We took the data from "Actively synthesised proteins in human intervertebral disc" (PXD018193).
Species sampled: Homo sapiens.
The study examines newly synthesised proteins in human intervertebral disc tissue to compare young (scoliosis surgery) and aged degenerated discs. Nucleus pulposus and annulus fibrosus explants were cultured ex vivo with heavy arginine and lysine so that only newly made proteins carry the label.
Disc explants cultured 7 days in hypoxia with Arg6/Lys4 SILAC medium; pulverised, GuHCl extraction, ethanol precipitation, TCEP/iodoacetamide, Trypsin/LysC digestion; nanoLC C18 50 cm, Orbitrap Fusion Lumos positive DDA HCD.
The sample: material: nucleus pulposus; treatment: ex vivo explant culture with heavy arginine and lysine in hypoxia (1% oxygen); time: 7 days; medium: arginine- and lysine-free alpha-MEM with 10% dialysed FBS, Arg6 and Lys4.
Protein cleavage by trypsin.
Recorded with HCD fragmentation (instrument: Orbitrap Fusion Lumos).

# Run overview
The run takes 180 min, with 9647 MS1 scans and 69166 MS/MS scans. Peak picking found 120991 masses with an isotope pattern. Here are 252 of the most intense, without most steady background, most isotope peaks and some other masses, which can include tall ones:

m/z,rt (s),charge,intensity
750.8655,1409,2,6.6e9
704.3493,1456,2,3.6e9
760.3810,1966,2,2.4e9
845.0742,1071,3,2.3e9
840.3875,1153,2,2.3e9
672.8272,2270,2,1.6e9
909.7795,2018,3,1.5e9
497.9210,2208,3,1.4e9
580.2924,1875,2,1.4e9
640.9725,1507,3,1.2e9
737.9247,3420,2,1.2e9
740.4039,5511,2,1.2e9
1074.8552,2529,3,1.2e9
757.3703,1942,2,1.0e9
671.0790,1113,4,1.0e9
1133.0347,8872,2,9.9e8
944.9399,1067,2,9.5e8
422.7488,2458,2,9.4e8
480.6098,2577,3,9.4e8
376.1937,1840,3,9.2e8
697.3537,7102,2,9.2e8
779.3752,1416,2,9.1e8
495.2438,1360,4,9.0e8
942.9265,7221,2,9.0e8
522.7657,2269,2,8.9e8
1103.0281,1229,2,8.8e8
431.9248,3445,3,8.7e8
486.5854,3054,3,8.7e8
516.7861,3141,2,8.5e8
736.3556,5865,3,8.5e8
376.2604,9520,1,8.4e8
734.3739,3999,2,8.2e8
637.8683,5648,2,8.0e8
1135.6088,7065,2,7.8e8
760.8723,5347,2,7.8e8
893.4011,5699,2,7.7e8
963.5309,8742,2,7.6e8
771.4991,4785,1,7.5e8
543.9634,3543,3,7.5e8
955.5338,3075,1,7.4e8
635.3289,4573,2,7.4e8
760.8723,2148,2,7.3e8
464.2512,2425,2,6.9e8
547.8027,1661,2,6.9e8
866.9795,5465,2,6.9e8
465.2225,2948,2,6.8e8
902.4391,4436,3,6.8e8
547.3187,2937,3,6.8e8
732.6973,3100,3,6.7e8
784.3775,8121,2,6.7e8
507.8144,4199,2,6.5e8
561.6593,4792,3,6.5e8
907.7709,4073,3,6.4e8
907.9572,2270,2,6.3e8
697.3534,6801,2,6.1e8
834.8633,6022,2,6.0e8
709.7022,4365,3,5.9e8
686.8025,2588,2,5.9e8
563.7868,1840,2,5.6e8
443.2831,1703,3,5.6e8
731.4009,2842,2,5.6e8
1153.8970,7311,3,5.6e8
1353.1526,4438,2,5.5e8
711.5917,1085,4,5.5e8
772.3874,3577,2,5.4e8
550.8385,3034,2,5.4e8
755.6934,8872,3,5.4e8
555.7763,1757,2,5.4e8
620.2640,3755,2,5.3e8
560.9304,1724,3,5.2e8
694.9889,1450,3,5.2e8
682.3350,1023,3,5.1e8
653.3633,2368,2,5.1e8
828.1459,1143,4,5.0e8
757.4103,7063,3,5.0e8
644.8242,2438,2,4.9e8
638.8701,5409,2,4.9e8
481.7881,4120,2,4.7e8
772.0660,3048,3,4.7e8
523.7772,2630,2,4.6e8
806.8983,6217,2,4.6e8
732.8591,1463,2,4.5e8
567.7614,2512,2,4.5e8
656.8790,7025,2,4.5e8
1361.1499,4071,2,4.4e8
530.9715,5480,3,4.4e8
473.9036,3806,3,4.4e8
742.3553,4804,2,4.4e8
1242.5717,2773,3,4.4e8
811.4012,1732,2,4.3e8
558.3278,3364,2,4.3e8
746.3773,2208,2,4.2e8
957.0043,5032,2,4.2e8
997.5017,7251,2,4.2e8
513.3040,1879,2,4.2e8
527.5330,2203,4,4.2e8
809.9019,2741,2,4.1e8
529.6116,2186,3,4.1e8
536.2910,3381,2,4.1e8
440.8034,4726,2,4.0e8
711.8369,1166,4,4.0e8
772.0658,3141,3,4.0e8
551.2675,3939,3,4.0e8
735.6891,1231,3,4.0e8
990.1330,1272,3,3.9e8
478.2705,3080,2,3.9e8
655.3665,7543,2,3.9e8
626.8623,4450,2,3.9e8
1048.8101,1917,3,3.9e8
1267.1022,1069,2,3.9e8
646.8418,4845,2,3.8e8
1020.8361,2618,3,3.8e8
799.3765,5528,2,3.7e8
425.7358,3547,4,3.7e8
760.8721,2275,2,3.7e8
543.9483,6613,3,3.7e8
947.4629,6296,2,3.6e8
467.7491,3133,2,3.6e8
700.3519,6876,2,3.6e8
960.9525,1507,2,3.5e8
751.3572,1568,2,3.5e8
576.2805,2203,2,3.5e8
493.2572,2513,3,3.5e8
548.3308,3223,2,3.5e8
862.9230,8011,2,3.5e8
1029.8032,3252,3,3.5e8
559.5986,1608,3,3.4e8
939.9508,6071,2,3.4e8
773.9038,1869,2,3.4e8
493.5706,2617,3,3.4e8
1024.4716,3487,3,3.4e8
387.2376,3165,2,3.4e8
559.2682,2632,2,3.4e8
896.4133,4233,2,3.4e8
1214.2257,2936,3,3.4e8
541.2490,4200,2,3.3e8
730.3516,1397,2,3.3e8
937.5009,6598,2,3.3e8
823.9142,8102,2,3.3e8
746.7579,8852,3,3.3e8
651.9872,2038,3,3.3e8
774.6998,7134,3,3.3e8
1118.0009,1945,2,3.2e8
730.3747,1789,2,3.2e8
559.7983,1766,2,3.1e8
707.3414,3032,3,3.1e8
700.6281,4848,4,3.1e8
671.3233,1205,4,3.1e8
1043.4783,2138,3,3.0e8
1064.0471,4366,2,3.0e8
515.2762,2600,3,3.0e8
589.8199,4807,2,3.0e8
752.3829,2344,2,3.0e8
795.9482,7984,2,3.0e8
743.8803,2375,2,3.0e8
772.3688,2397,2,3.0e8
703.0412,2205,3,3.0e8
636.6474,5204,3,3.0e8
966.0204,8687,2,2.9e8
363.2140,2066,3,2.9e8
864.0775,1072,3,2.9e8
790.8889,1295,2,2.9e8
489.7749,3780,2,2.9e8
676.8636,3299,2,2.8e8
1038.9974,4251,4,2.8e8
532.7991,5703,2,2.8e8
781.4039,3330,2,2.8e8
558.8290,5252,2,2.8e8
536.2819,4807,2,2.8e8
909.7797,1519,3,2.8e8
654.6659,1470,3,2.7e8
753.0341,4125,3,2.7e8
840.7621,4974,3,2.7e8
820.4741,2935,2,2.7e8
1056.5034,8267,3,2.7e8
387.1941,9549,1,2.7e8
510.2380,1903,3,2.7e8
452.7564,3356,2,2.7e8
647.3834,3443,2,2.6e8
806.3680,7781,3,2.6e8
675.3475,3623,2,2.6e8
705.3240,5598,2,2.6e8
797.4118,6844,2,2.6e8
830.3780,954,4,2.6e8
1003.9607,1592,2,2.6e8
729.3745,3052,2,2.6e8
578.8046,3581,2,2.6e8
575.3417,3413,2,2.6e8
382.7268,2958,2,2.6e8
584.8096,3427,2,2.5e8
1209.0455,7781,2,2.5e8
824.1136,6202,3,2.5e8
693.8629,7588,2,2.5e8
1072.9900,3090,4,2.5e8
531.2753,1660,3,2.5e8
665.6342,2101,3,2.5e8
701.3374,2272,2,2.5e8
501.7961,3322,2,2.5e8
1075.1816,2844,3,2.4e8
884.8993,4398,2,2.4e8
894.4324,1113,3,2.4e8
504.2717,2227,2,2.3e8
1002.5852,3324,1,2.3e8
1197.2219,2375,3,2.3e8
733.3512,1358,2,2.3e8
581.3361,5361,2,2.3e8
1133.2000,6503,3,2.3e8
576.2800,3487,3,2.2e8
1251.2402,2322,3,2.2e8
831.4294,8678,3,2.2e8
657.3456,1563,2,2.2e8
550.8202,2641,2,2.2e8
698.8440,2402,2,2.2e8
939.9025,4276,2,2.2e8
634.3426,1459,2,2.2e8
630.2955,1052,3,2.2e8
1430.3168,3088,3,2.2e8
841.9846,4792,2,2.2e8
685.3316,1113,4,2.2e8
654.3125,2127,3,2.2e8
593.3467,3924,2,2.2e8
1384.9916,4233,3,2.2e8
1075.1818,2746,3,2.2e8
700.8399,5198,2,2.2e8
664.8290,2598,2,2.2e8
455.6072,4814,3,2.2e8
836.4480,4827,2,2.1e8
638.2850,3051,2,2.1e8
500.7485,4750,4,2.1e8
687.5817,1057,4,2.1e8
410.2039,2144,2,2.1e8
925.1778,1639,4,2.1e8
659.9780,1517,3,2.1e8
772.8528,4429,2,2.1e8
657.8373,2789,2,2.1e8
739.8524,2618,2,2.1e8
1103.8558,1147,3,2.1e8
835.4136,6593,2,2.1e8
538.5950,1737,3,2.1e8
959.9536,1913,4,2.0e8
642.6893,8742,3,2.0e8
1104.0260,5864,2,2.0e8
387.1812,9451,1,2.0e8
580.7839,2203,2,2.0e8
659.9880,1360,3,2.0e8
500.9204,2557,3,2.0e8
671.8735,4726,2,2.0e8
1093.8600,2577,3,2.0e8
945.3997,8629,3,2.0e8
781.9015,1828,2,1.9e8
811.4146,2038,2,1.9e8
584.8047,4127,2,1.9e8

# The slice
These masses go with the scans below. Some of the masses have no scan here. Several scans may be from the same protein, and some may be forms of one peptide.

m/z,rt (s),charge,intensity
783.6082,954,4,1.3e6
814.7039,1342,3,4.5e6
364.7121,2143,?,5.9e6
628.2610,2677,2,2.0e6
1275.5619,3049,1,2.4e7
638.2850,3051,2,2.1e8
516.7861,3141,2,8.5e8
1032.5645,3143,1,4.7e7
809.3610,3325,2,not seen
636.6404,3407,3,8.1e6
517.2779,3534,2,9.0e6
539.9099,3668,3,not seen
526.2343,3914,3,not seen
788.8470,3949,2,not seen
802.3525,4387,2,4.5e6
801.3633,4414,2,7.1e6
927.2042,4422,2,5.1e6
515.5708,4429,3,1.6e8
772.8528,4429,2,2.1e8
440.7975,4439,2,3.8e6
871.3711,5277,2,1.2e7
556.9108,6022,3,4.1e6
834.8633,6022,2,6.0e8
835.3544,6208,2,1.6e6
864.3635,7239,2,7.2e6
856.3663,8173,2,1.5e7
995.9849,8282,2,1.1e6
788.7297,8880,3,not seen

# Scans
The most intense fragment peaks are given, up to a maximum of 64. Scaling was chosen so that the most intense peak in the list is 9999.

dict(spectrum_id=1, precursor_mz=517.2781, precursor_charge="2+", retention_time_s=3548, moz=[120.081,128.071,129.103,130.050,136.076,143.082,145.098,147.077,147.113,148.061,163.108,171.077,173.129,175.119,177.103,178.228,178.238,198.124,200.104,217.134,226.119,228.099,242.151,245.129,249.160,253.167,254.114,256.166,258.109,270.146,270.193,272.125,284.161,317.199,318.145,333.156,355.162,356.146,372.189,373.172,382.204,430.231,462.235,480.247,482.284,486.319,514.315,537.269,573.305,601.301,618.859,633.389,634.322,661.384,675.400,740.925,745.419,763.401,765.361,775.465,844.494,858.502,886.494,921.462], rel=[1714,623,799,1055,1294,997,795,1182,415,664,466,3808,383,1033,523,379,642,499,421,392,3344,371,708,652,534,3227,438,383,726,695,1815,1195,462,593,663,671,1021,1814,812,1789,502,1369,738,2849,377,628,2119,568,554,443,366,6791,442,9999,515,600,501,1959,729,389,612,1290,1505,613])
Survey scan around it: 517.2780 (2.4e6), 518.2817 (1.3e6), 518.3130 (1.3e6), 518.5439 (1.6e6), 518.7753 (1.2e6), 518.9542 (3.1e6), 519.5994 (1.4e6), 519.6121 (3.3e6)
Best candidate: IRPFFPQQ[Deamidated]
Conf.: 95%
What each peak is: y1 +Q[Deamidated] at 148.06, y3 +PQ at 373.17, b2 +IR at 270.19, b4 +PF at 514.32, b5 +F at 661.38, b7 +PQ at 886.49, y1-H2O at 130.05, y2-H2O at 258.11, y3-H2O at 355.16, y3-NH3 at 356.15, b2-NH3 at 253.17, a4 at 486.32, a5 at 633.39, a7 at 858.50, imm. F at 120.08

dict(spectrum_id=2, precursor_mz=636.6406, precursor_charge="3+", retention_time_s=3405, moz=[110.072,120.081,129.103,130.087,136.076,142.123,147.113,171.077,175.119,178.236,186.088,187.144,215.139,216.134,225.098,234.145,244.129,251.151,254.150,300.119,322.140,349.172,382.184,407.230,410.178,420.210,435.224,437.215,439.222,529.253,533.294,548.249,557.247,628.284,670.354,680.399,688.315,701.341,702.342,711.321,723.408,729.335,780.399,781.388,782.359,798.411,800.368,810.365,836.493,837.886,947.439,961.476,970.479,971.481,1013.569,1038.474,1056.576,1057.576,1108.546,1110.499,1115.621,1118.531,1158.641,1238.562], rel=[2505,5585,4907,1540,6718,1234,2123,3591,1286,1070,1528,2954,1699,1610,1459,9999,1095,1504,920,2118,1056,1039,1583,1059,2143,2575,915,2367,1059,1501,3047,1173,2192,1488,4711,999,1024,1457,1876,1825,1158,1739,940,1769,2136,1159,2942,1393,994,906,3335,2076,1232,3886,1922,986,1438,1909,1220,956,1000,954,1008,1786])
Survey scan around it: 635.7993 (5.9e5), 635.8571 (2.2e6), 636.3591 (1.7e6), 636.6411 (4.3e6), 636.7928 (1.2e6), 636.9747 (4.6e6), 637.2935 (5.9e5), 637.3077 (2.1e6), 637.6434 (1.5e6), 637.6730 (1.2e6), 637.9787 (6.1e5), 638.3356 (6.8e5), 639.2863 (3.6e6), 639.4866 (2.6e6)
Best candidate: ANSHFATAFYQHLADSK
Conf.: 99%
What each peak is: y1 +K at 147.11, y2 +S at 234.15, y3 +D at 349.17, y4 +A at 420.21, y5 +L at 533.29, y6 +H at 670.35, y7 +Q at 798.41, y8 +Y at 961.48, y9 +F at 1108.55, b2 +AN at 186.09, b4 +SH at 410.18, b5 +F at 557.25, b6 +A at 628.28, b7 +T at 729.34, b8 +A at 800.37, b9 +F at 947.44, b10 +Y at 1110.50, b11 +Q at 1238.56, b12++ +H at 688.32, b15++ +LAD at 837.89, y1-H2O at 129.10, y1-NH3 at 130.09, y2-H2O at 216.13, y7-H2O at 780.40, y7-NH3 at 781.39, b7-H2O at 711.32, b8-H2O at 782.36, a4 at 382.18, a5 at 529.25, a7 at 701.34, int(SH) at 225.10, int(ATA) at 244.13, int(HL) at 251.15, int(HLAD) at 437.22, imm. H at 110.07, imm. F at 120.08, imm. Y at 136.08

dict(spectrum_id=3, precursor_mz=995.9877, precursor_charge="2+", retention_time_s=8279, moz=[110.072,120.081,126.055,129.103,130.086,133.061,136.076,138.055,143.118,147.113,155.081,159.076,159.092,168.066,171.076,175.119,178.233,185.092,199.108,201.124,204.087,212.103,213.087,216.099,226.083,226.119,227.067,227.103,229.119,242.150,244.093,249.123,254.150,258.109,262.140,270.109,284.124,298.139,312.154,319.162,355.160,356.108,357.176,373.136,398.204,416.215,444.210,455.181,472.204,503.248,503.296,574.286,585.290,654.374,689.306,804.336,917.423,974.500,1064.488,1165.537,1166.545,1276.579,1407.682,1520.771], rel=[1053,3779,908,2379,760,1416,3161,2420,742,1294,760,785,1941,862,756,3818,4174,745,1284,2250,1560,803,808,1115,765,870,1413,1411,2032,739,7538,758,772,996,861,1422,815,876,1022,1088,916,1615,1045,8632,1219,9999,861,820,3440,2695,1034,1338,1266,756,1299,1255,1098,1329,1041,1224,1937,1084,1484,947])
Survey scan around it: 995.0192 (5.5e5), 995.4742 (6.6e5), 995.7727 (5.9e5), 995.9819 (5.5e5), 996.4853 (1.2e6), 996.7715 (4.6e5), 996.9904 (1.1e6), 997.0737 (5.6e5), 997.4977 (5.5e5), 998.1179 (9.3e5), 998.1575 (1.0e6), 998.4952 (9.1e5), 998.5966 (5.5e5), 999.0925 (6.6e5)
Best candidate: DQEVLLQTFLDDASPGDK
Conf.: 99%
What each peak is: y1 +K at 147.11, y2 +D at 262.14, y3 +G at 319.16, y4 +P at 416.22, y5 +S at 503.25, y6 +A at 574.29, y7 +D at 689.31, y8 +D at 804.34, y9 +L at 917.42, y10 +F at 1064.49, y11 +T at 1165.54, b2 +DQ at 244.09, b3 +E at 373.14, b4 +V at 472.20, b5 +L at 585.29, y1-H2O at 129.10, y1-NH3 at 130.09, y4-H2O at 398.20, y12-NH3 at 1276.58, b2-H2O at 226.08, b2-NH3 at 227.07, b3-NH3 at 356.11, b4-NH3 at 455.18, a2 at 216.10, a4 at 444.21, int(PG) at 155.08, int(AS) at 159.08, int(SP) at 185.09, int(EV-CO) at 201.12, int(EV) at 229.12, int(LQ) at 242.15, int(TF) at 249.12, int(QE) at 258.11, int(PGD) at 270.11, int(QEV) at 357.18, imm. F at 120.08

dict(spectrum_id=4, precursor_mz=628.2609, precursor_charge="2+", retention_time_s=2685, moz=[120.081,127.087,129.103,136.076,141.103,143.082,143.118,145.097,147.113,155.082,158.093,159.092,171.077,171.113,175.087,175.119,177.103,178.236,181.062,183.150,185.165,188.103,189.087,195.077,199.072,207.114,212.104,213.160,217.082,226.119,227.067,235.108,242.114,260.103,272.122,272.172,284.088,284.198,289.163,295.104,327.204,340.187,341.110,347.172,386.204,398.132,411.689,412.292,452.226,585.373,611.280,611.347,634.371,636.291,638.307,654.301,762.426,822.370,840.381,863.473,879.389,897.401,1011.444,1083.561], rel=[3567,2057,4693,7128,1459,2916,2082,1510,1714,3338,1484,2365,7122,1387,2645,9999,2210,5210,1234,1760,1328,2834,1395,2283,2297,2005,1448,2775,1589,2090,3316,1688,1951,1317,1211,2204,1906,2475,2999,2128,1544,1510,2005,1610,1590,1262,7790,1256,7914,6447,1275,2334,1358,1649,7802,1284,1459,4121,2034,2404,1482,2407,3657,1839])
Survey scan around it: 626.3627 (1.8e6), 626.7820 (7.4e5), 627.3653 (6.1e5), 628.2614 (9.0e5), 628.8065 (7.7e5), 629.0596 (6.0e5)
Best candidate: EDGGGW[Oxidation]WYNR
Conf.: 55%
Other candidates: EDGGGWW[Oxidation]YNR 15%
Same sequence; the site is what is uncertain.
What each peak is (first sequence): y1 +R at 175.12, y2 +N at 289.16, y3 +Y at 452.23, y4 +W at 638.31, y5 +W[Oxidation] at 840.38, y6 +G at 897.40, y8 +GG at 1011.44, y1-NH3 at 158.09, b2-H2O at 227.07, b3-H2O at 284.09, b4-H2O at 341.11, b5-H2O at 398.13, a2 at 217.08, imm. Y at 136.08, imm. W at 159.09

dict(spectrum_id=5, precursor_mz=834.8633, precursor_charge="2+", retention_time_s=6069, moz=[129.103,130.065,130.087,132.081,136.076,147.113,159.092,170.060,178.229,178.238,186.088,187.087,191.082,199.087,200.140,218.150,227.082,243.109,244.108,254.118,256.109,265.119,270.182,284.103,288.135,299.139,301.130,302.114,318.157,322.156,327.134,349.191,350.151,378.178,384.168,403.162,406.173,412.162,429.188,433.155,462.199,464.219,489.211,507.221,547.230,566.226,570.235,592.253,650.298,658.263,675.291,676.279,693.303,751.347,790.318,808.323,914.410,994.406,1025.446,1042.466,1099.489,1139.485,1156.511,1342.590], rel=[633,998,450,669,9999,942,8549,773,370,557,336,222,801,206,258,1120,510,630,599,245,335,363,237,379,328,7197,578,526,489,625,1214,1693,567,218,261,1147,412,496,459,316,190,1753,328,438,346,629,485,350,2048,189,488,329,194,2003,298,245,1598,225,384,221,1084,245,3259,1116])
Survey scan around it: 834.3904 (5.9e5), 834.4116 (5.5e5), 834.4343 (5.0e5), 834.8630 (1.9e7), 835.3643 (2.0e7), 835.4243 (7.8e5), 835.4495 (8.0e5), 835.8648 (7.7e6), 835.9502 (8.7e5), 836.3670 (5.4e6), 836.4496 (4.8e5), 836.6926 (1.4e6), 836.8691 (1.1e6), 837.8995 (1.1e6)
Best candidate: YYWGGQYTWDMAK
Conf.: 99%
What each peak is: y1 +K at 147.11, y2 +A at 218.15, y3 +M at 349.19, y4 +D at 464.22, y5 +W at 650.30, y6 +T at 751.35, y7 +Y at 914.41, y8 +Q at 1042.47, y9 +G at 1099.49, y10 +G at 1156.51, y11 +W at 1342.59, b2 +YY at 327.13, b4 +WG at 570.24, y1-H2O at 129.10, y1-NH3 at 130.09, y2-H2O at 200.14, y8-NH3 at 1025.45, y10-NH3 at 1139.49, a2 at 299.14, int(GQ) at 186.09, int(GGQ) at 243.11, int(WG) at 244.11, int(YT) at 265.12, int(TW) at 288.14, int(WGG) at 301.13, int(WD) at 302.11, int(YW-CO) at 322.16, int(YW) at 350.15, int(TWD) at 403.16, int(GGQY) at 406.17, int(WGGQ) at 429.19, int(WDM) at 433.16, int(YTWD) at 566.23, imm. Y at 136.08, imm. W at 159.09

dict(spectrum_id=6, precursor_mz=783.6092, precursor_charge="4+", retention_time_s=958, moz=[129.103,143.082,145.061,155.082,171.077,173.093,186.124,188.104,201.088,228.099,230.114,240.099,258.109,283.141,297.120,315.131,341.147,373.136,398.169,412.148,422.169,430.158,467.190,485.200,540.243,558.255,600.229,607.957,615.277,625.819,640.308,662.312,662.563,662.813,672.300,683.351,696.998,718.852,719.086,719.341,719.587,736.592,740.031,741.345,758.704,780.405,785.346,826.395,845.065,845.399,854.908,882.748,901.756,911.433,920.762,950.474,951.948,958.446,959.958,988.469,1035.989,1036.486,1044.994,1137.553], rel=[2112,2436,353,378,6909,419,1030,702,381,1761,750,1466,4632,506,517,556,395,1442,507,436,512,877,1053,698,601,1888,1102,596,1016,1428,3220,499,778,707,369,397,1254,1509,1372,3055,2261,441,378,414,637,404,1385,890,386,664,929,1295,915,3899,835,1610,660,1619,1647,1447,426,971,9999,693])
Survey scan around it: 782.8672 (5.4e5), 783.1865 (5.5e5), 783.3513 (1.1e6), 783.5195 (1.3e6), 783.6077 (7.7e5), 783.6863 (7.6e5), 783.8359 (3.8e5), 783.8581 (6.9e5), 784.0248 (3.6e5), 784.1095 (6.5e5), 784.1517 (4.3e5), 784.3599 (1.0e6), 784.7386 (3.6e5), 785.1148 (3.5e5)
Best candidate: unassigned

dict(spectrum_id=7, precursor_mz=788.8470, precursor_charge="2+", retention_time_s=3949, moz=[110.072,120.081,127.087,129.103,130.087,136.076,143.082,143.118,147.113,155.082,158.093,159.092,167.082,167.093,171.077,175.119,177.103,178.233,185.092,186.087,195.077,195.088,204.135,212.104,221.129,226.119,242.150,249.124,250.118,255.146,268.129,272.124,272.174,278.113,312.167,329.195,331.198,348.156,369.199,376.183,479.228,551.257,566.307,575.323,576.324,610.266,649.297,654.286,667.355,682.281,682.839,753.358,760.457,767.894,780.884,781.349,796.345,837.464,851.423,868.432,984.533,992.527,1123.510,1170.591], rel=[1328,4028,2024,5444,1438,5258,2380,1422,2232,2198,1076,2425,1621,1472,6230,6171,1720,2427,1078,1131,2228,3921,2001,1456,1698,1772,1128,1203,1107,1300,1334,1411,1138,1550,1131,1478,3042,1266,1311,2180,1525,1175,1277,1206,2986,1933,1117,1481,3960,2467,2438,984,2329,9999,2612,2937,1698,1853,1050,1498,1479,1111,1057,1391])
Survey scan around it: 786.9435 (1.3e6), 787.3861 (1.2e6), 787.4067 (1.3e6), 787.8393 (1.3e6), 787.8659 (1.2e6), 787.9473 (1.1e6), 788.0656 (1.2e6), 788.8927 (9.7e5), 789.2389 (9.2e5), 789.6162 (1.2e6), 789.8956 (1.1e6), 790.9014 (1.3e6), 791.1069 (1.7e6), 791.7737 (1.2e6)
Best candidate: HGTDDGVVWMNW[Dioxidation]K
Conf.: 90%
What each peak is: y1 +K at 147.11, y3 +NW[Dioxidation] at 479.23, y4 +M at 610.27, y5 +W at 796.35, b2 +HG at 195.09, b7 at 682.28, b8 +V at 781.35, y1-H2O at 129.10, y1-NH3 at 130.09, y2-NH3 at 348.16, a2 at 167.09, a7 at 654.29, a8 at 753.36, imm. H at 110.07, imm. W at 159.09

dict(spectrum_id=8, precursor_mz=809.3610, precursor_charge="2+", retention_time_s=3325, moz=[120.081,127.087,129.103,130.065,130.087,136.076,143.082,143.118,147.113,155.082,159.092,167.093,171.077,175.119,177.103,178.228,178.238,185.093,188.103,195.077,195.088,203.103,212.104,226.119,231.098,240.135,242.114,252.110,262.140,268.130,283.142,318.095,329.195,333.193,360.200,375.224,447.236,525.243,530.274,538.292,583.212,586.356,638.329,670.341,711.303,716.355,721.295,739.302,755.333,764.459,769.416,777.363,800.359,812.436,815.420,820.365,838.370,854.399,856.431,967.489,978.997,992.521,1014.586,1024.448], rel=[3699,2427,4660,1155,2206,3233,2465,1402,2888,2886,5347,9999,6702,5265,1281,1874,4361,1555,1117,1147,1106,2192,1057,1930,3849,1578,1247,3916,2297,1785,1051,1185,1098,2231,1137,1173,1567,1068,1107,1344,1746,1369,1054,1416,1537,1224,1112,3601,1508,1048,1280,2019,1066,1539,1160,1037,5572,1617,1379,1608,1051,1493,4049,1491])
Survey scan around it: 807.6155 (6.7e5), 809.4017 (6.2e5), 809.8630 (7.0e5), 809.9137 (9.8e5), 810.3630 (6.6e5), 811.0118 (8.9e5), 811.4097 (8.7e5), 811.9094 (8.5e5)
Best candidate: H[Carbamidomethyl]GTDDGVVWM[Oxidation]NWK
Conf.: 50%
Other candidates: [Carbamidomethyl]-HGTDDGVVWM[Oxidation]NWK 35%
Same sequence; the site is what is uncertain.
What each peak is (first sequence): y1 +K at 147.11, y2 +W at 333.19, y3 +N at 447.24, b2 +H[Carbamidomethyl]G at 252.11, b5 +TDD at 583.21, b7 +GV at 739.30, b8 +V at 838.37, b9 +W at 1024.45, y1-H2O at 129.10, y1-NH3 at 130.09, y4-CH4SO at 530.27, y5-CH4SO at 716.36, y6-CH4SO at 815.42, b7-H2O at 721.30, b8-H2O at 820.37, a1 at 167.09, a7 at 711.30, parent-CH4SO++ at 777.36, parent-H2O++ at 800.36, imm. W at 159.09

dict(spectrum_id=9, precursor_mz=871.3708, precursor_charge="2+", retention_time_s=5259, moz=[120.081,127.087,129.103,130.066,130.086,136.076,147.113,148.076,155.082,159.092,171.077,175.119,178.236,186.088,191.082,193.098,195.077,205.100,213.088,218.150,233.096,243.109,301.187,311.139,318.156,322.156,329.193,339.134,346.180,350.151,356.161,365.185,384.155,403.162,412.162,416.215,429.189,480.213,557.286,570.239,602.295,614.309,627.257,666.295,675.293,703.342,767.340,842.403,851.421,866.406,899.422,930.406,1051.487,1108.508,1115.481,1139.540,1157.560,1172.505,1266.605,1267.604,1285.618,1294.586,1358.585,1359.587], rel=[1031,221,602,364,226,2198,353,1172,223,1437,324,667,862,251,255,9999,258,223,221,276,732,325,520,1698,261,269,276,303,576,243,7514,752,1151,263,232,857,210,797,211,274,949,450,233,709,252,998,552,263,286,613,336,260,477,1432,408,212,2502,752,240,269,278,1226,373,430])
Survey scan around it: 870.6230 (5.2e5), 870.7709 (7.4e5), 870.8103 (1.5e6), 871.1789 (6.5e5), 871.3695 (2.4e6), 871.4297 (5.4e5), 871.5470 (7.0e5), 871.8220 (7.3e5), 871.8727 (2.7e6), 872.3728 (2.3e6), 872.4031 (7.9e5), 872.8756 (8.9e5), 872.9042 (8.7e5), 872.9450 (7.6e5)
Relative to scan 5, this peptide measures about 73.02 Da heavier. Recurring here: that scan's y1 and y2. Shifted by that mass: scan 5's y8 to 1115.48 (y9 here), y9 to 1172.51 (y10 here).
Best candidate: [Carbamidomethyl]-YYWGGQYTWDM[Oxidation]AK
Conf.: 75%
What each peak is: y1 +K at 147.11, y2 +A at 218.15, y3 +M[Oxidation] at 365.19, y4 +D at 480.21, y5 +W at 666.30, y6 +T at 767.34, y7 +Y at 930.41, y9 +GQ at 1115.48, y10 +G at 1172.51, y11 +W at 1358.59, b2 +[Carbamidomethyl]-YY at 384.16, b3 +W at 570.24, b4 +G at 627.26, y1-H2O at 129.10, y1-NH3 at 130.09, y3-CH4SO at 301.19, y4-CH4SO at 416.22, y5-CH4SO at 602.30, y6-CH4SO at 703.34, y7-CH4SO at 866.41, y9-CH4SO at 1051.49, y10-CH4SO at 1108.51, y11-CH4SO at 1294.59, a1 at 193.10, a2 at 356.16, int(GQ) at 186.09, int(GGQ) at 243.11, int(YW-CO) at 322.16, int(YW) at 350.15, int(TWD) at 403.16, int(WGGQ) at 429.19, imm. Y at 136.08, imm. W at 159.09, y11 isotope at 1359.59

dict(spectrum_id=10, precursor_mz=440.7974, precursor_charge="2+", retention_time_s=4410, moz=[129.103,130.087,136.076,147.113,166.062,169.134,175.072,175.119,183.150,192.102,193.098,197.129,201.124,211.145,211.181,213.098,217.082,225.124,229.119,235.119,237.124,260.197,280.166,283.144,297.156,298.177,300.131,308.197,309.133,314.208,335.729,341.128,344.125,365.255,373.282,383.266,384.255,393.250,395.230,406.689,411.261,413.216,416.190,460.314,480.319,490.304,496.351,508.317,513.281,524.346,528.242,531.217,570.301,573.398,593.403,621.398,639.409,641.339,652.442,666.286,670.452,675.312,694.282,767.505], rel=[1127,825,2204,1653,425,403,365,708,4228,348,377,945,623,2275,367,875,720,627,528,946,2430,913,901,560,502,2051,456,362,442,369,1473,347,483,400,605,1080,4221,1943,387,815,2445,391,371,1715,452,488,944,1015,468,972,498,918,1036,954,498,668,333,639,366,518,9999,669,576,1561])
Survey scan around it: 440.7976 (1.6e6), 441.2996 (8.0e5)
Best candidate: LPLPVTIK
Conf.: 65%
What each peak is: y1 +K at 147.11, y2 +I at 260.20, y4 +VT at 460.31, y6 +LP at 670.45, y6++ at 335.73, y7 +P at 767.51, y7++ at 384.26, b2 +LP at 211.15, b6 at 621.40, y1-H2O at 129.10, y1-NH3 at 130.09, y6-H2O at 652.44, a2 at 183.15, a6 at 593.40, int(PV-CO) at 169.13, int(PV) at 197.13, int(VT) at 201.12, int(PVT-H2O) at 280.17, int(PVT) at 298.18, int(PLP) at 308.20, int(VTI) at 314.21, int(LPVT) at 411.26, int(PLPVT) at 508.32

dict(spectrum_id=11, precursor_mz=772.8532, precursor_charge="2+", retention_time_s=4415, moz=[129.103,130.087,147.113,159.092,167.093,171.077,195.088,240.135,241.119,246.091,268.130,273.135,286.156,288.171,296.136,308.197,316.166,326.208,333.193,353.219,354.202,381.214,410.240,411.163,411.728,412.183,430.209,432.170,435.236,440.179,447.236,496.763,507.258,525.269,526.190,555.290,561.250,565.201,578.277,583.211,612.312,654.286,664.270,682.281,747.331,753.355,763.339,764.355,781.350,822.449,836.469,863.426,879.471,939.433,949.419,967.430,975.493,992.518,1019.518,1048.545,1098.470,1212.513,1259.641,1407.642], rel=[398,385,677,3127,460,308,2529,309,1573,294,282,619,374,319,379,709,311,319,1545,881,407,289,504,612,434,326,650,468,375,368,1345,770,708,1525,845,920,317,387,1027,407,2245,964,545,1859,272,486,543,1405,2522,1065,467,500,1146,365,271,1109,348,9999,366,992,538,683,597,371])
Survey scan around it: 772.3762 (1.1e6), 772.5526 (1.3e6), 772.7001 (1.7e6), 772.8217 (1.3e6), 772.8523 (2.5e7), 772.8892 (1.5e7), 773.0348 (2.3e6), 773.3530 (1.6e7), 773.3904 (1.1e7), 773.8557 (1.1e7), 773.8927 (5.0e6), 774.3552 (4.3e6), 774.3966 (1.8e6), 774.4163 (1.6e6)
Against scan 7, this peptide measures about 31.99 Da lighter. Recurring here: that scan's b2, b7, b8 and y1. Moved by the same mass: scan 7's y3 to 447.24, y4 to 578.28, y5 to 764.36.
Best candidate: HGTDDGVVWMNWK
Conf.: 99%
What each peak is: y1 +K at 147.11, y2 +W at 333.19, y3 +N at 447.24, y4 +M at 578.28, y5 +W at 764.36, y6 +V at 863.43, y8 +GV at 1019.52, y12 at 1407.64, b2 +HG at 195.09, b3 +T at 296.14, b4 +D at 411.16, b5 +D at 526.19, b6 +G at 583.21, b7 +V at 682.28, b8 +V at 781.35, b9 +W at 967.43, b10 +M at 1098.47, b11 +N at 1212.51, y1-H2O at 129.10, y1-NH3 at 130.09, y2-NH3 at 316.17, y3-NH3 at 430.21, y4-NH3 at 561.25, y5-NH3 at 747.33, b6-H2O at 565.20, b7-H2O at 664.27, b8-H2O at 763.34, b9-H2O at 949.42, a2 at 167.09, a7 at 654.29, a8 at 753.36, a9 at 939.43, int(MN) at 246.09, int(VW) at 286.16, int(WMN) at 432.17, imm. W at 159.09

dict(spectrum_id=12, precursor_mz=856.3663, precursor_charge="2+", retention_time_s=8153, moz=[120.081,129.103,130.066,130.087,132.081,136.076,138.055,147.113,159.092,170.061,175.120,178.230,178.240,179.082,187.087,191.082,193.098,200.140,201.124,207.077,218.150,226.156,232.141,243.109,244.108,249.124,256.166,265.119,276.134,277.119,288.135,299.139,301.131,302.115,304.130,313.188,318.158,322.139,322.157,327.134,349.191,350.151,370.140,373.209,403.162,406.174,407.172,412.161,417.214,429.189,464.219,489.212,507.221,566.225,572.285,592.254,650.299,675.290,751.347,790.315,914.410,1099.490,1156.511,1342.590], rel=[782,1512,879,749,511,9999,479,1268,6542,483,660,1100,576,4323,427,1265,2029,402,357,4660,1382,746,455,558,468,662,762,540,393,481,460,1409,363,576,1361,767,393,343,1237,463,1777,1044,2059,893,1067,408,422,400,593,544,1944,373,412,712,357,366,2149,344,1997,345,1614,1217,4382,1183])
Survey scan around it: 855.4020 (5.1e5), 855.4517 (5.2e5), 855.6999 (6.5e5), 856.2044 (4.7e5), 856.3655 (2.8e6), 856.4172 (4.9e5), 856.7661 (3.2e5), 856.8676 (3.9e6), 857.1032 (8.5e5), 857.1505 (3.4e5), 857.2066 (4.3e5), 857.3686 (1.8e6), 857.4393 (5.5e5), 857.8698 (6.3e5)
Compared with scan 5, this peptide measures about 43.01 Da heavier. Recurring here: that scan's y3, y4, y5, y6, y7, y9, y10 and y11. Moved by the same mass: that scan's b2 to 370.14.
Best candidate: [Carbamyl]-YYWGGQYTWDMAK
Conf.: 90%
What each peak is: y1 +K at 147.11, y2 +A at 218.15, y3 +M at 349.19, y4 +D at 464.22, y5 +W at 650.30, y6 +T at 751.35, y7 +Y at 914.41, y9 +GQ at 1099.49, y10 +G at 1156.51, y11 +W at 1342.59, b1 +[Carbamyl]-Y at 207.08, b2 +Y at 370.14, y1-H2O at 129.10, y1-NH3 at 130.09, y2-H2O at 200.14, y2-NH3 at 201.12, a1 at 179.08, int(GGQ) at 243.11, int(WG) at 244.11, int(YT) at 265.12, int(TW) at 288.14, int(WGG) at 301.13, int(WD) at 302.12, int(YW-CO) at 322.16, int(YW) at 350.15, int(TWD) at 403.16, int(GGQY) at 406.17, int(YWG) at 407.17, int(WGGQ) at 429.19, int(YTWD) at 566.23, imm. Y at 136.08, imm. W at 159.09

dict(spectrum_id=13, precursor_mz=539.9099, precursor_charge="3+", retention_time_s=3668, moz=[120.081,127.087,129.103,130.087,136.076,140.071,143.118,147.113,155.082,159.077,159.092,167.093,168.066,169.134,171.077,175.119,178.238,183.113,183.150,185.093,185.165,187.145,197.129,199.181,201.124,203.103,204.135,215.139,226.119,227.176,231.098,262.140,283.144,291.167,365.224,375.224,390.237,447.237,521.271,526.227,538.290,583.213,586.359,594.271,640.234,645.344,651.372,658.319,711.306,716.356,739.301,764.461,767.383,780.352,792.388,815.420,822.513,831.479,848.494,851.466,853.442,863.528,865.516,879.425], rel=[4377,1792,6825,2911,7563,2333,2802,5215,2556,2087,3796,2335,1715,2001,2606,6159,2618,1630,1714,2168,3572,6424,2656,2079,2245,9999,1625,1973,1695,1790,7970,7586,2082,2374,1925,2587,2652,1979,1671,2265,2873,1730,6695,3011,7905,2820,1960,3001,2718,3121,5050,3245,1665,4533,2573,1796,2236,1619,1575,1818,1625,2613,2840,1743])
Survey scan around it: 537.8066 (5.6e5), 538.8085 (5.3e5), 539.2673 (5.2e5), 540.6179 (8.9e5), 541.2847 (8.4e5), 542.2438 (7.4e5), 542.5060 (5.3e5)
Best candidate: [Carbamidomethyl]-HGTDDGVVWM[Oxidation]NWK
Conf.: 55%
Other candidates: H[Carbamidomethyl]GTDDGVVWM[Oxidation]NWK 10%
Same sequence; the site is what is uncertain.
What each peak is (first sequence): y1 +K at 147.11, y3 +NW at 447.24, y4 +M[Oxidation] at 594.27, y5 +W at 780.35, y6 +V at 879.43, b5 at 583.21, b6 +G at 640.23, b7 +V at 739.30, y1-H2O at 129.10, y1-NH3 at 130.09, y5-CH4SO at 716.36, y6-CH4SO at 815.42, a1 at 167.09, a7 at 711.31, imm. W at 159.09

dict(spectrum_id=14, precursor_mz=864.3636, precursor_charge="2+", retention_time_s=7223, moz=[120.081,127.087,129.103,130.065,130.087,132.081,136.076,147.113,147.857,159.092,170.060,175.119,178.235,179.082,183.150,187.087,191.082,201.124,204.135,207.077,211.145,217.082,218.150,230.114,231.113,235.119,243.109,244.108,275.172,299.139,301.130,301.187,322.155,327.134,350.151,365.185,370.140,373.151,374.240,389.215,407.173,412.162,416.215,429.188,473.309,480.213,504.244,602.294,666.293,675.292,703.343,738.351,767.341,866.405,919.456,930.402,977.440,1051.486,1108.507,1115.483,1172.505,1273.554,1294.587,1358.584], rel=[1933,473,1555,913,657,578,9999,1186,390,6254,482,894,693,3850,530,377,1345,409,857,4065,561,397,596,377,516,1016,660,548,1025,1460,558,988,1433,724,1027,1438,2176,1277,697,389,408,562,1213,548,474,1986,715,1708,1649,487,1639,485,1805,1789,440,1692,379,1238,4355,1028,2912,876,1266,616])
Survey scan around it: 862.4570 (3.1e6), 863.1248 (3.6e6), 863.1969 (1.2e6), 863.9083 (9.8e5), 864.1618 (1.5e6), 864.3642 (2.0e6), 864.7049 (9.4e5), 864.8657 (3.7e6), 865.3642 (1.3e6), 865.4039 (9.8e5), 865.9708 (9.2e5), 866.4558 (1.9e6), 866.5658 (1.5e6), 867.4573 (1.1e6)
Relative to scan 12, the neutral mass is about 15.99 Da heavier. Recurring here: that scan's b1, b2, y1 and y2. Shifted by that mass: that scan's y3 to 365.19, y4 to 480.21, y5 to 666.29, y6 to 767.34, y7 to 930.40.
Best candidate: [Carbamyl]-YYWGGQYTWDM[Oxidation]AK
Conf.: 90%
What each peak is: y1 +K at 147.11, y2 +A at 218.15, y3 +M[Oxidation] at 365.19, y4 +D at 480.21, y5 +W at 666.29, y6 +T at 767.34, y7 +Y at 930.40, y9 +GQ at 1115.48, y10 +G at 1172.51, y11 +W at 1358.58, b1 +[Carbamyl]-Y at 207.08, b2 +Y at 370.14, y1-H2O at 129.10, y1-NH3 at 130.09, y2-NH3 at 201.12, y3-CH4SO at 301.19, y4-CH4SO at 416.22, y5-CH4SO at 602.29, y6-CH4SO at 703.34, y7-CH4SO at 866.41, y9-CH4SO at 1051.49, y10-CH4SO at 1108.51, y11-CH4SO at 1294.59, a1 at 179.08, int(GGQ) at 243.11, int(WG) at 244.11, int(WGG) at 301.13, int(YW-CO) at 322.16, int(YW) at 350.15, int(YWG) at 407.17, int(WGGQ) at 429.19, imm. Y at 136.08, imm. W at 159.09

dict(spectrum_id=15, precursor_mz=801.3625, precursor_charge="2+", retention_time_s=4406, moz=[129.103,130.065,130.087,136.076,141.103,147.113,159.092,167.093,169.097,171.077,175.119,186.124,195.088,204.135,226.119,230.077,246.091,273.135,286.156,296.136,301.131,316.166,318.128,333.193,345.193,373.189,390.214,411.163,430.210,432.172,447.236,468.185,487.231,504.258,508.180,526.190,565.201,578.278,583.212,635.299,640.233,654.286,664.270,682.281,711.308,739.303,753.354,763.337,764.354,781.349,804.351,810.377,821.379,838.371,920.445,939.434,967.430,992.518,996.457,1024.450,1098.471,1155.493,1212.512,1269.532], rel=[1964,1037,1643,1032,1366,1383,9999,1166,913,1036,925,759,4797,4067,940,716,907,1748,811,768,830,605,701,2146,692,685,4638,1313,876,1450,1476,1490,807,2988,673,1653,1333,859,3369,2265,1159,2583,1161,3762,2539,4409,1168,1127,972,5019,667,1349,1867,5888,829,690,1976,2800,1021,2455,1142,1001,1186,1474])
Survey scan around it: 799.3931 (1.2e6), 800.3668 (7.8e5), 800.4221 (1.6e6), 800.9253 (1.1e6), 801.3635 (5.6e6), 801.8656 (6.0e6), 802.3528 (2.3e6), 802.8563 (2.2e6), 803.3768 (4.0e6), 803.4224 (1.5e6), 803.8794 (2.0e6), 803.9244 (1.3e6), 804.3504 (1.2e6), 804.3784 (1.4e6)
Relative to scan 11, the neutral mass is about 57.02 Da heavier. The peaks in common include that scan's b5, b6, b7, b8, b9, y1, y2 and y3. Moved by the same mass: scan 11's b10 to 1155.49, b11 to 1269.53, y4 to 635.30, y5 to 821.38, y6 to 920.45.
Best candidate: HGTDDGVVWM[Carbamidomethyl]NWK
Conf.: 60%
What each peak is: y1 +K at 147.11, y2 +W at 333.19, y3 +N at 447.24, y4 +M[Carbamidomethyl] at 635.30, y5 +W at 821.38, y6 +V at 920.45, b2 +HG at 195.09, b3 +T at 296.14, b4 +D at 411.16, b5 +D at 526.19, b6 +G at 583.21, b7 +V at 682.28, b8 +V at 781.35, b9 +W at 967.43, b10 +M[Carbamidomethyl] at 1155.49, b11 +N at 1269.53, y1-H2O at 129.10, y1-NH3 at 130.09, y2-NH3 at 316.17, y3-NH3 at 430.21, y5-NH3 at 804.35, b5-H2O at 508.18, b6-H2O at 565.20, b7-H2O at 664.27, b8-H2O at 763.34, a2 at 167.09, a7 at 654.29, a8 at 753.35, a9 at 939.43, int(NW-CO) at 273.14, int(VW) at 286.16, int(NW) at 301.13, imm. W at 159.09

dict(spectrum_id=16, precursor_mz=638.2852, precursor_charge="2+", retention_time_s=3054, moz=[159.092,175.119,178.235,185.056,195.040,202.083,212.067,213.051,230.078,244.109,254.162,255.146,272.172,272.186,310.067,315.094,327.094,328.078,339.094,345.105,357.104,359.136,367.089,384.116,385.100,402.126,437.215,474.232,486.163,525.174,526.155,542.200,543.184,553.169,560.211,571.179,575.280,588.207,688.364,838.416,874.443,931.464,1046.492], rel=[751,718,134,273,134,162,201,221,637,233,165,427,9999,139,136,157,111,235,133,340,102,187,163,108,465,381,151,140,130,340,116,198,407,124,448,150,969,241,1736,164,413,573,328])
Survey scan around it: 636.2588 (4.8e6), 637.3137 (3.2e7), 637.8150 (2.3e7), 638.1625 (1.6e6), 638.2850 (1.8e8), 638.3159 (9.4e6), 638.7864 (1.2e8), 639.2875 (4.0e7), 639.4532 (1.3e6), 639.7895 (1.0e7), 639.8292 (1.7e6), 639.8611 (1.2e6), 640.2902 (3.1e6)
Best candidate: DNDGWLTSDPR
Conf.: 99%
What each peak is: y1 +R at 175.12, y2 +P at 272.17, y4 +SD at 474.23, y5 +T at 575.28, y6 +L at 688.36, y7 +W at 874.44, y8 +G at 931.46, y9 +D at 1046.49, b2 +DN at 230.08, b3 +D at 345.11, b4 +G at 402.13, b5 +W at 588.21, y2-H2O at 254.16, y2-NH3 at 255.15, b2-H2O at 212.07, b2-NH3 at 213.05, b3-H2O at 327.09, b3-NH3 at 328.08, b4-H2O at 384.12, b4-NH3 at 385.10, b5-NH3 at 571.18, a2 at 202.08, a5 at 560.21, int(GW) at 244.11, int(DGW) at 359.14, imm. W at 159.09

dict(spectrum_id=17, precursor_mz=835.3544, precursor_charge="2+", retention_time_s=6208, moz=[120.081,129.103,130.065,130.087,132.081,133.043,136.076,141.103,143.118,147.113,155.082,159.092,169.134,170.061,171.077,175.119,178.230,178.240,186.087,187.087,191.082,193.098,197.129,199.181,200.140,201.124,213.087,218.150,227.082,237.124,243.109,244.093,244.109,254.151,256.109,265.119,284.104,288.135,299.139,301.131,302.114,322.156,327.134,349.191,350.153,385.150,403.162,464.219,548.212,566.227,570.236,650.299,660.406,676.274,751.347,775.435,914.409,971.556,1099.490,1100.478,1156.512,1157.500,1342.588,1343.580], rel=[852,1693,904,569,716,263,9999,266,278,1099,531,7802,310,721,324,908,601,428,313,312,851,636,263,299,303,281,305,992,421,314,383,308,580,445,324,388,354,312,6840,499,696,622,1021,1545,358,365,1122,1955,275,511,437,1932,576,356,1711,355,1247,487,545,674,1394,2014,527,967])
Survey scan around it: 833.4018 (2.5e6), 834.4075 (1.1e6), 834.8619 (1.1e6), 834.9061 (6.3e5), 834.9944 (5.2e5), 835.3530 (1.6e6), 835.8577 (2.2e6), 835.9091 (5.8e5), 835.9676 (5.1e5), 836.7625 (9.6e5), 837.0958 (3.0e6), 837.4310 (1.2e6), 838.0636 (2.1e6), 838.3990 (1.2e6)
Compared with scan 5, this peptide measures about 0.98 Da heavier. Recurring here: scan 5's b4, y1, y2, y3, y4, y5, y6 and y7. Shifted by that mass: scan 5's y9 to 1100.48, y10 to 1157.50, y11 to 1343.58.
Best candidate: YYWGGQ[Deamidated]YTWDMAK
Conf.: 95%
What each peak is: y1 +K at 147.11, y2 +A at 218.15, y3 +M at 349.19, y4 +D at 464.22, y5 +W at 650.30, y6 +T at 751.35, y7 +Y at 914.41, y9 +GQ[Deamidated] at 1100.48, y10 +G at 1157.50, y11 +W at 1343.58, b2 +YY at 327.13, b4 +WG at 570.24, y1-H2O at 129.10, y1-NH3 at 130.09, y2-H2O at 200.14, y2-NH3 at 201.12, a2 at 299.14, int(YT-CO) at 237.12, int(GGQ[Deamidated]) at 244.09, int(WG) at 244.11, int(YT) at 265.12, int(TW) at 288.14, int(WGG) at 301.13, int(WD) at 302.11, int(YW-CO) at 322.16, int(YW) at 350.15, int(TWD-H2O) at 385.15, int(TWD) at 403.16, int(YTWD) at 566.23, imm. Y at 136.08, imm. W at 159.09

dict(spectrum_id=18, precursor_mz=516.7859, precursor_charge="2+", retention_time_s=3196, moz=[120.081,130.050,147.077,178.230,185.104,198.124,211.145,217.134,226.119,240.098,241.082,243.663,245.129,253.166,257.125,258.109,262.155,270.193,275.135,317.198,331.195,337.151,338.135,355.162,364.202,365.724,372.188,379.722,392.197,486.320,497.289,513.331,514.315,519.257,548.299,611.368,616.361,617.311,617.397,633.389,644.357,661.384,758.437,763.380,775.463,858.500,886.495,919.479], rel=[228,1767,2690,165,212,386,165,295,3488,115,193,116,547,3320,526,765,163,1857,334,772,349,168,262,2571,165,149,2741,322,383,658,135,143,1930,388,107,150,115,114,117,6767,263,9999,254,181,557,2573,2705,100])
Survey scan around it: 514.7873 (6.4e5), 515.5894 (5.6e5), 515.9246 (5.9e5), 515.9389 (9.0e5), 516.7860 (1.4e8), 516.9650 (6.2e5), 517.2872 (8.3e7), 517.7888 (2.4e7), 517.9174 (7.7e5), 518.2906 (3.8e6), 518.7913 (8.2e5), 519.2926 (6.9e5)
Relative to scan 1, this peptide measures about 0.98 Da lighter. Shared peaks include scan 1's b2, b4, b5 and b7. Shifted by that mass: scan 1's y1 to 147.08, y3 to 372.19.
Best candidate: IRPFFPQQ
Conf.: 99%
What each peak is: y1 +Q at 147.08, y2 +Q at 275.14, y3 +P at 372.19, y4 +F at 519.26, y6 +PF at 763.38, y7 +R at 919.48, b2 +IR at 270.19, b4 +PF at 514.32, b5 +F at 661.38, b5++ at 331.20, b6 +P at 758.44, b6++ at 379.72, b7 +Q at 886.50, y1-NH3 at 130.05, y2-H2O at 257.13, y2-NH3 at 258.11, y3-NH3 at 355.16, b2-NH3 at 253.17, b4-NH3 at 497.29, b5-NH3 at 644.36, a4 at 486.32, a5 at 633.39, a7 at 858.50, int(PQ-CO) at 198.12, int(PF-CO) at 217.13, int(PQ) at 226.12, int(PF) at 245.13, int(PFF) at 392.20, int(RPFF) at 548.30, int(PFFPQ) at 617.31, imm. F at 120.08

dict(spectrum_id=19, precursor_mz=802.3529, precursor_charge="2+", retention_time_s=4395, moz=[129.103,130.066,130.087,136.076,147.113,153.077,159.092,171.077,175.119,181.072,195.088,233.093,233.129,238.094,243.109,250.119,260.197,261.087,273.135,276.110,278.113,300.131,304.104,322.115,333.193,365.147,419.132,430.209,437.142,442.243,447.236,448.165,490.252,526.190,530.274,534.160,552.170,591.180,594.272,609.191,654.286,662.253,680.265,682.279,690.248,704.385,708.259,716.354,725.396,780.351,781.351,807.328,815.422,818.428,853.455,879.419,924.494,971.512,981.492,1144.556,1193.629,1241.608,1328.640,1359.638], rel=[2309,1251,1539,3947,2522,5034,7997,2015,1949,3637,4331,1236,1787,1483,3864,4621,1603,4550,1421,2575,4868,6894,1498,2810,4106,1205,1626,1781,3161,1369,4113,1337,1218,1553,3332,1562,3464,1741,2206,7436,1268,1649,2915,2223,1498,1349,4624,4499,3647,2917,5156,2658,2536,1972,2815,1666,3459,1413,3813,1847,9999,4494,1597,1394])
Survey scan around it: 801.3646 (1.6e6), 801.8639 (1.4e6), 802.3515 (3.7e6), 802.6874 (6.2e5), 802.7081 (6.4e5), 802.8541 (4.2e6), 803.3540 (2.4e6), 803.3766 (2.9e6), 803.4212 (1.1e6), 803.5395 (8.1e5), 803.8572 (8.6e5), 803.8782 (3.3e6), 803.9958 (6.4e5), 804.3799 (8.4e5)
Against scan 11, the neutral mass is about 59.00 Da heavier. Shared peaks include scan 11's y1, y2 and y3.
Best candidate: [Carbamyl]-HGTDDGVVWM[Oxidation]NWK
Conf.: 70%
What each peak is: y1 +K at 147.11, y2 +W at 333.19, y3 +N at 447.24, y4 +M[Oxidation] at 594.27, y5 +W at 780.35, y6 +V at 879.42, b1 +[Carbamyl]-H at 181.07, b2 +G at 238.09, y1-H2O at 129.10, y1-NH3 at 130.09, y3-NH3 at 430.21, y4-CH4SO at 530.27, y5-CH4SO at 716.35, y6-CH4SO at 815.42, y8-CH4SO at 971.51, y12-CH4SO at 1359.64, a1 at 153.08, int(GVVW) at 442.24, int(WM[Oxidation]N) at 448.17, imm. W at 159.09

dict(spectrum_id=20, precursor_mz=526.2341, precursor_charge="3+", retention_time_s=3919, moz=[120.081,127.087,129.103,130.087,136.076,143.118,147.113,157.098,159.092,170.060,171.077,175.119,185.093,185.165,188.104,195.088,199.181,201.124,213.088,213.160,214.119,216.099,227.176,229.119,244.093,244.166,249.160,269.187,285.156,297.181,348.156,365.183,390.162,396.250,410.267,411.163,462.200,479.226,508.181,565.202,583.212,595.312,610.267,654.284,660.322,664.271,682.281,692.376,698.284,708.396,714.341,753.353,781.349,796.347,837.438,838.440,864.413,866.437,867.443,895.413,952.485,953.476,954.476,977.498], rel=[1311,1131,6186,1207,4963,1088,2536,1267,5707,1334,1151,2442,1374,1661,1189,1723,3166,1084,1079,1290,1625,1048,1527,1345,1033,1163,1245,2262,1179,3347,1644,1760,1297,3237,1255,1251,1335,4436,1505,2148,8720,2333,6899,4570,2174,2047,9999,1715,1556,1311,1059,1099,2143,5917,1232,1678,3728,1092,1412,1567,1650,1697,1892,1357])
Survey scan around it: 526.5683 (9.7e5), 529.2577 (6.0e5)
The same neutral mass as scan 7, in a different charge state and at about the same time. Recurring here: that scan's b2, b7, b8, y1, y3, y4 and y5.
Best candidate: HGTDDGVVWMNW[Dioxidation]K
Conf.: 90%
What each peak is: y1 +K at 147.11, y2 +W[Dioxidation] at 365.18, y3 +N at 479.23, y4 +M at 610.27, y5 +W at 796.35, y6 +V at 895.41, b2 +HG at 195.09, b4 +TD at 411.16, b6 +DG at 583.21, b7 +V at 682.28, b8 +V at 781.35, y1-H2O at 129.10, y1-NH3 at 130.09, y2-NH3 at 348.16, y3-NH3 at 462.20, y5-NH3++ at 390.16, b5-H2O at 508.18, b6-H2O at 565.20, b7-H2O at 664.27, a7 at 654.28, a8 at 753.35, int(GV) at 157.10, imm. W at 159.09

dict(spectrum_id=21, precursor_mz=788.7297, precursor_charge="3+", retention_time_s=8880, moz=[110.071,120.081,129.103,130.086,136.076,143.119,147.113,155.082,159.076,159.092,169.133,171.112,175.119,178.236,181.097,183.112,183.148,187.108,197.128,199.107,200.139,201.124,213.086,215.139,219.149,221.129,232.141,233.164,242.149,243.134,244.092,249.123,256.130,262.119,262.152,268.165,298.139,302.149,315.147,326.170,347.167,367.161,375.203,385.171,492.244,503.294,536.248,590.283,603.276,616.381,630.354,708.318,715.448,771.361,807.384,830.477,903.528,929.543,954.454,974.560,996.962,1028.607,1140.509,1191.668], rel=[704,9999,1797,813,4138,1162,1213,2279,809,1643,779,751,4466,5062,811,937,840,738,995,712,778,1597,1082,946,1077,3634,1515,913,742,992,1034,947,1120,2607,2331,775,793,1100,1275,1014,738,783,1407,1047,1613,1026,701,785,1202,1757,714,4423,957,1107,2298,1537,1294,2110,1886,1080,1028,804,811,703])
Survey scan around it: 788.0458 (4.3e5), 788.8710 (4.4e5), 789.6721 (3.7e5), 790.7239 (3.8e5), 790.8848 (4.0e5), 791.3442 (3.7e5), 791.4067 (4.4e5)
Best candidate: [Carbamyl]-AFLEVNEEGSEAAASTVISIAGR
Conf.: 35%
What each peak is: y1 +R at 175.12, y2 +G at 232.14, y5 +SIA at 503.29, y6 +I at 616.38, y7 +V at 715.45, y9 +ST at 903.53, y10 +A at 974.56, b2 +[Carbamyl]-AF at 262.12, b3 +L at 375.20, int(IAG) at 242.15, imm. F at 120.08

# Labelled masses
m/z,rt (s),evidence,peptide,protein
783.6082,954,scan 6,unlabelled,-
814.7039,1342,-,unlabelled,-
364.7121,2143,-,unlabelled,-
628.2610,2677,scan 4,EDGGGW[Oxidation]WYNR (uncertain),"FGB, if the peptide is right"
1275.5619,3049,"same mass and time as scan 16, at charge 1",DNDGWLTSDPR,FGB
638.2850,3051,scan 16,DNDGWLTSDPR,FGB
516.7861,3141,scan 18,IRPFFPQQ,FGB
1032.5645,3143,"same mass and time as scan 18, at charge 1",IRPFFPQQ,FGB
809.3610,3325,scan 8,H[Carbamidomethyl]GTDDGVVWM[Oxidation]NWK (site uncertain),FGB
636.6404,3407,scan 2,ANSHFATAFYQHLADSK,"SERPINC1 of Bos taurus, a contaminant"
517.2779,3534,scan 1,IRPFFPQQ[Deamidated],FGB
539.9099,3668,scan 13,[Carbamidomethyl]-HGTDDGVVWM[Oxidation]NWK (uncertain),"FGB, if the peptide is right"
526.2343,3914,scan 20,HGTDDGVVWMNW[Dioxidation]K,FGB
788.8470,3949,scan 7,HGTDDGVVWMNW[Dioxidation]K,FGB
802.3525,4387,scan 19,[Carbamyl]-HGTDDGVVWM[Oxidation]NWK (uncertain),"FGB, if the peptide is right"
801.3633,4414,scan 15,HGTDDGVVWM[Carbamidomethyl]NWK (uncertain),"FGB, if the peptide is right"
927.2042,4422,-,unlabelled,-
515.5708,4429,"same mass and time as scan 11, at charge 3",HGTDDGVVWMNWK,FGB
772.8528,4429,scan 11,HGTDDGVVWMNWK,FGB
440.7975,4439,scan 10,LPLPVTIK (uncertain),-
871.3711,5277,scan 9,[Carbamidomethyl]-YYWGGQYTWDM[Oxidation]AK (uncertain),"FGB, if the peptide is right"
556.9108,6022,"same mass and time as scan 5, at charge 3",YYWGGQYTWDMAK,FGB
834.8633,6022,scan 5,YYWGGQYTWDMAK,FGB
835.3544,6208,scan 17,YYWGGQ[Deamidated]YTWDMAK,FGB
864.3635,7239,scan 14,[Carbamyl]-YYWGGQYTWDM[Oxidation]AK,FGB
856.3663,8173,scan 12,[Carbamyl]-YYWGGQYTWDMAK,FGB
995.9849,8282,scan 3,DQEVLLQTFLDDASPGDK,APOB
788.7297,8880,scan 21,[Carbamyl]-AFLEVNEEGSEAAASTVISIAGR (only a guess),"SERPINC1 of Bos taurus, a contaminant, if the peptide is right"

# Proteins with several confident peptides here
- Scans 1, 5, 7, 8, 11, 12, 14, 16, 17, 18 and 20: 4 peptides of Fibrinogen beta chain (FGB, P02675). These scans cover residues 411-421, 446-471 and 484-491 of its 491 residues. Scans 4, 9, 13, 15 and 19 may belong here too.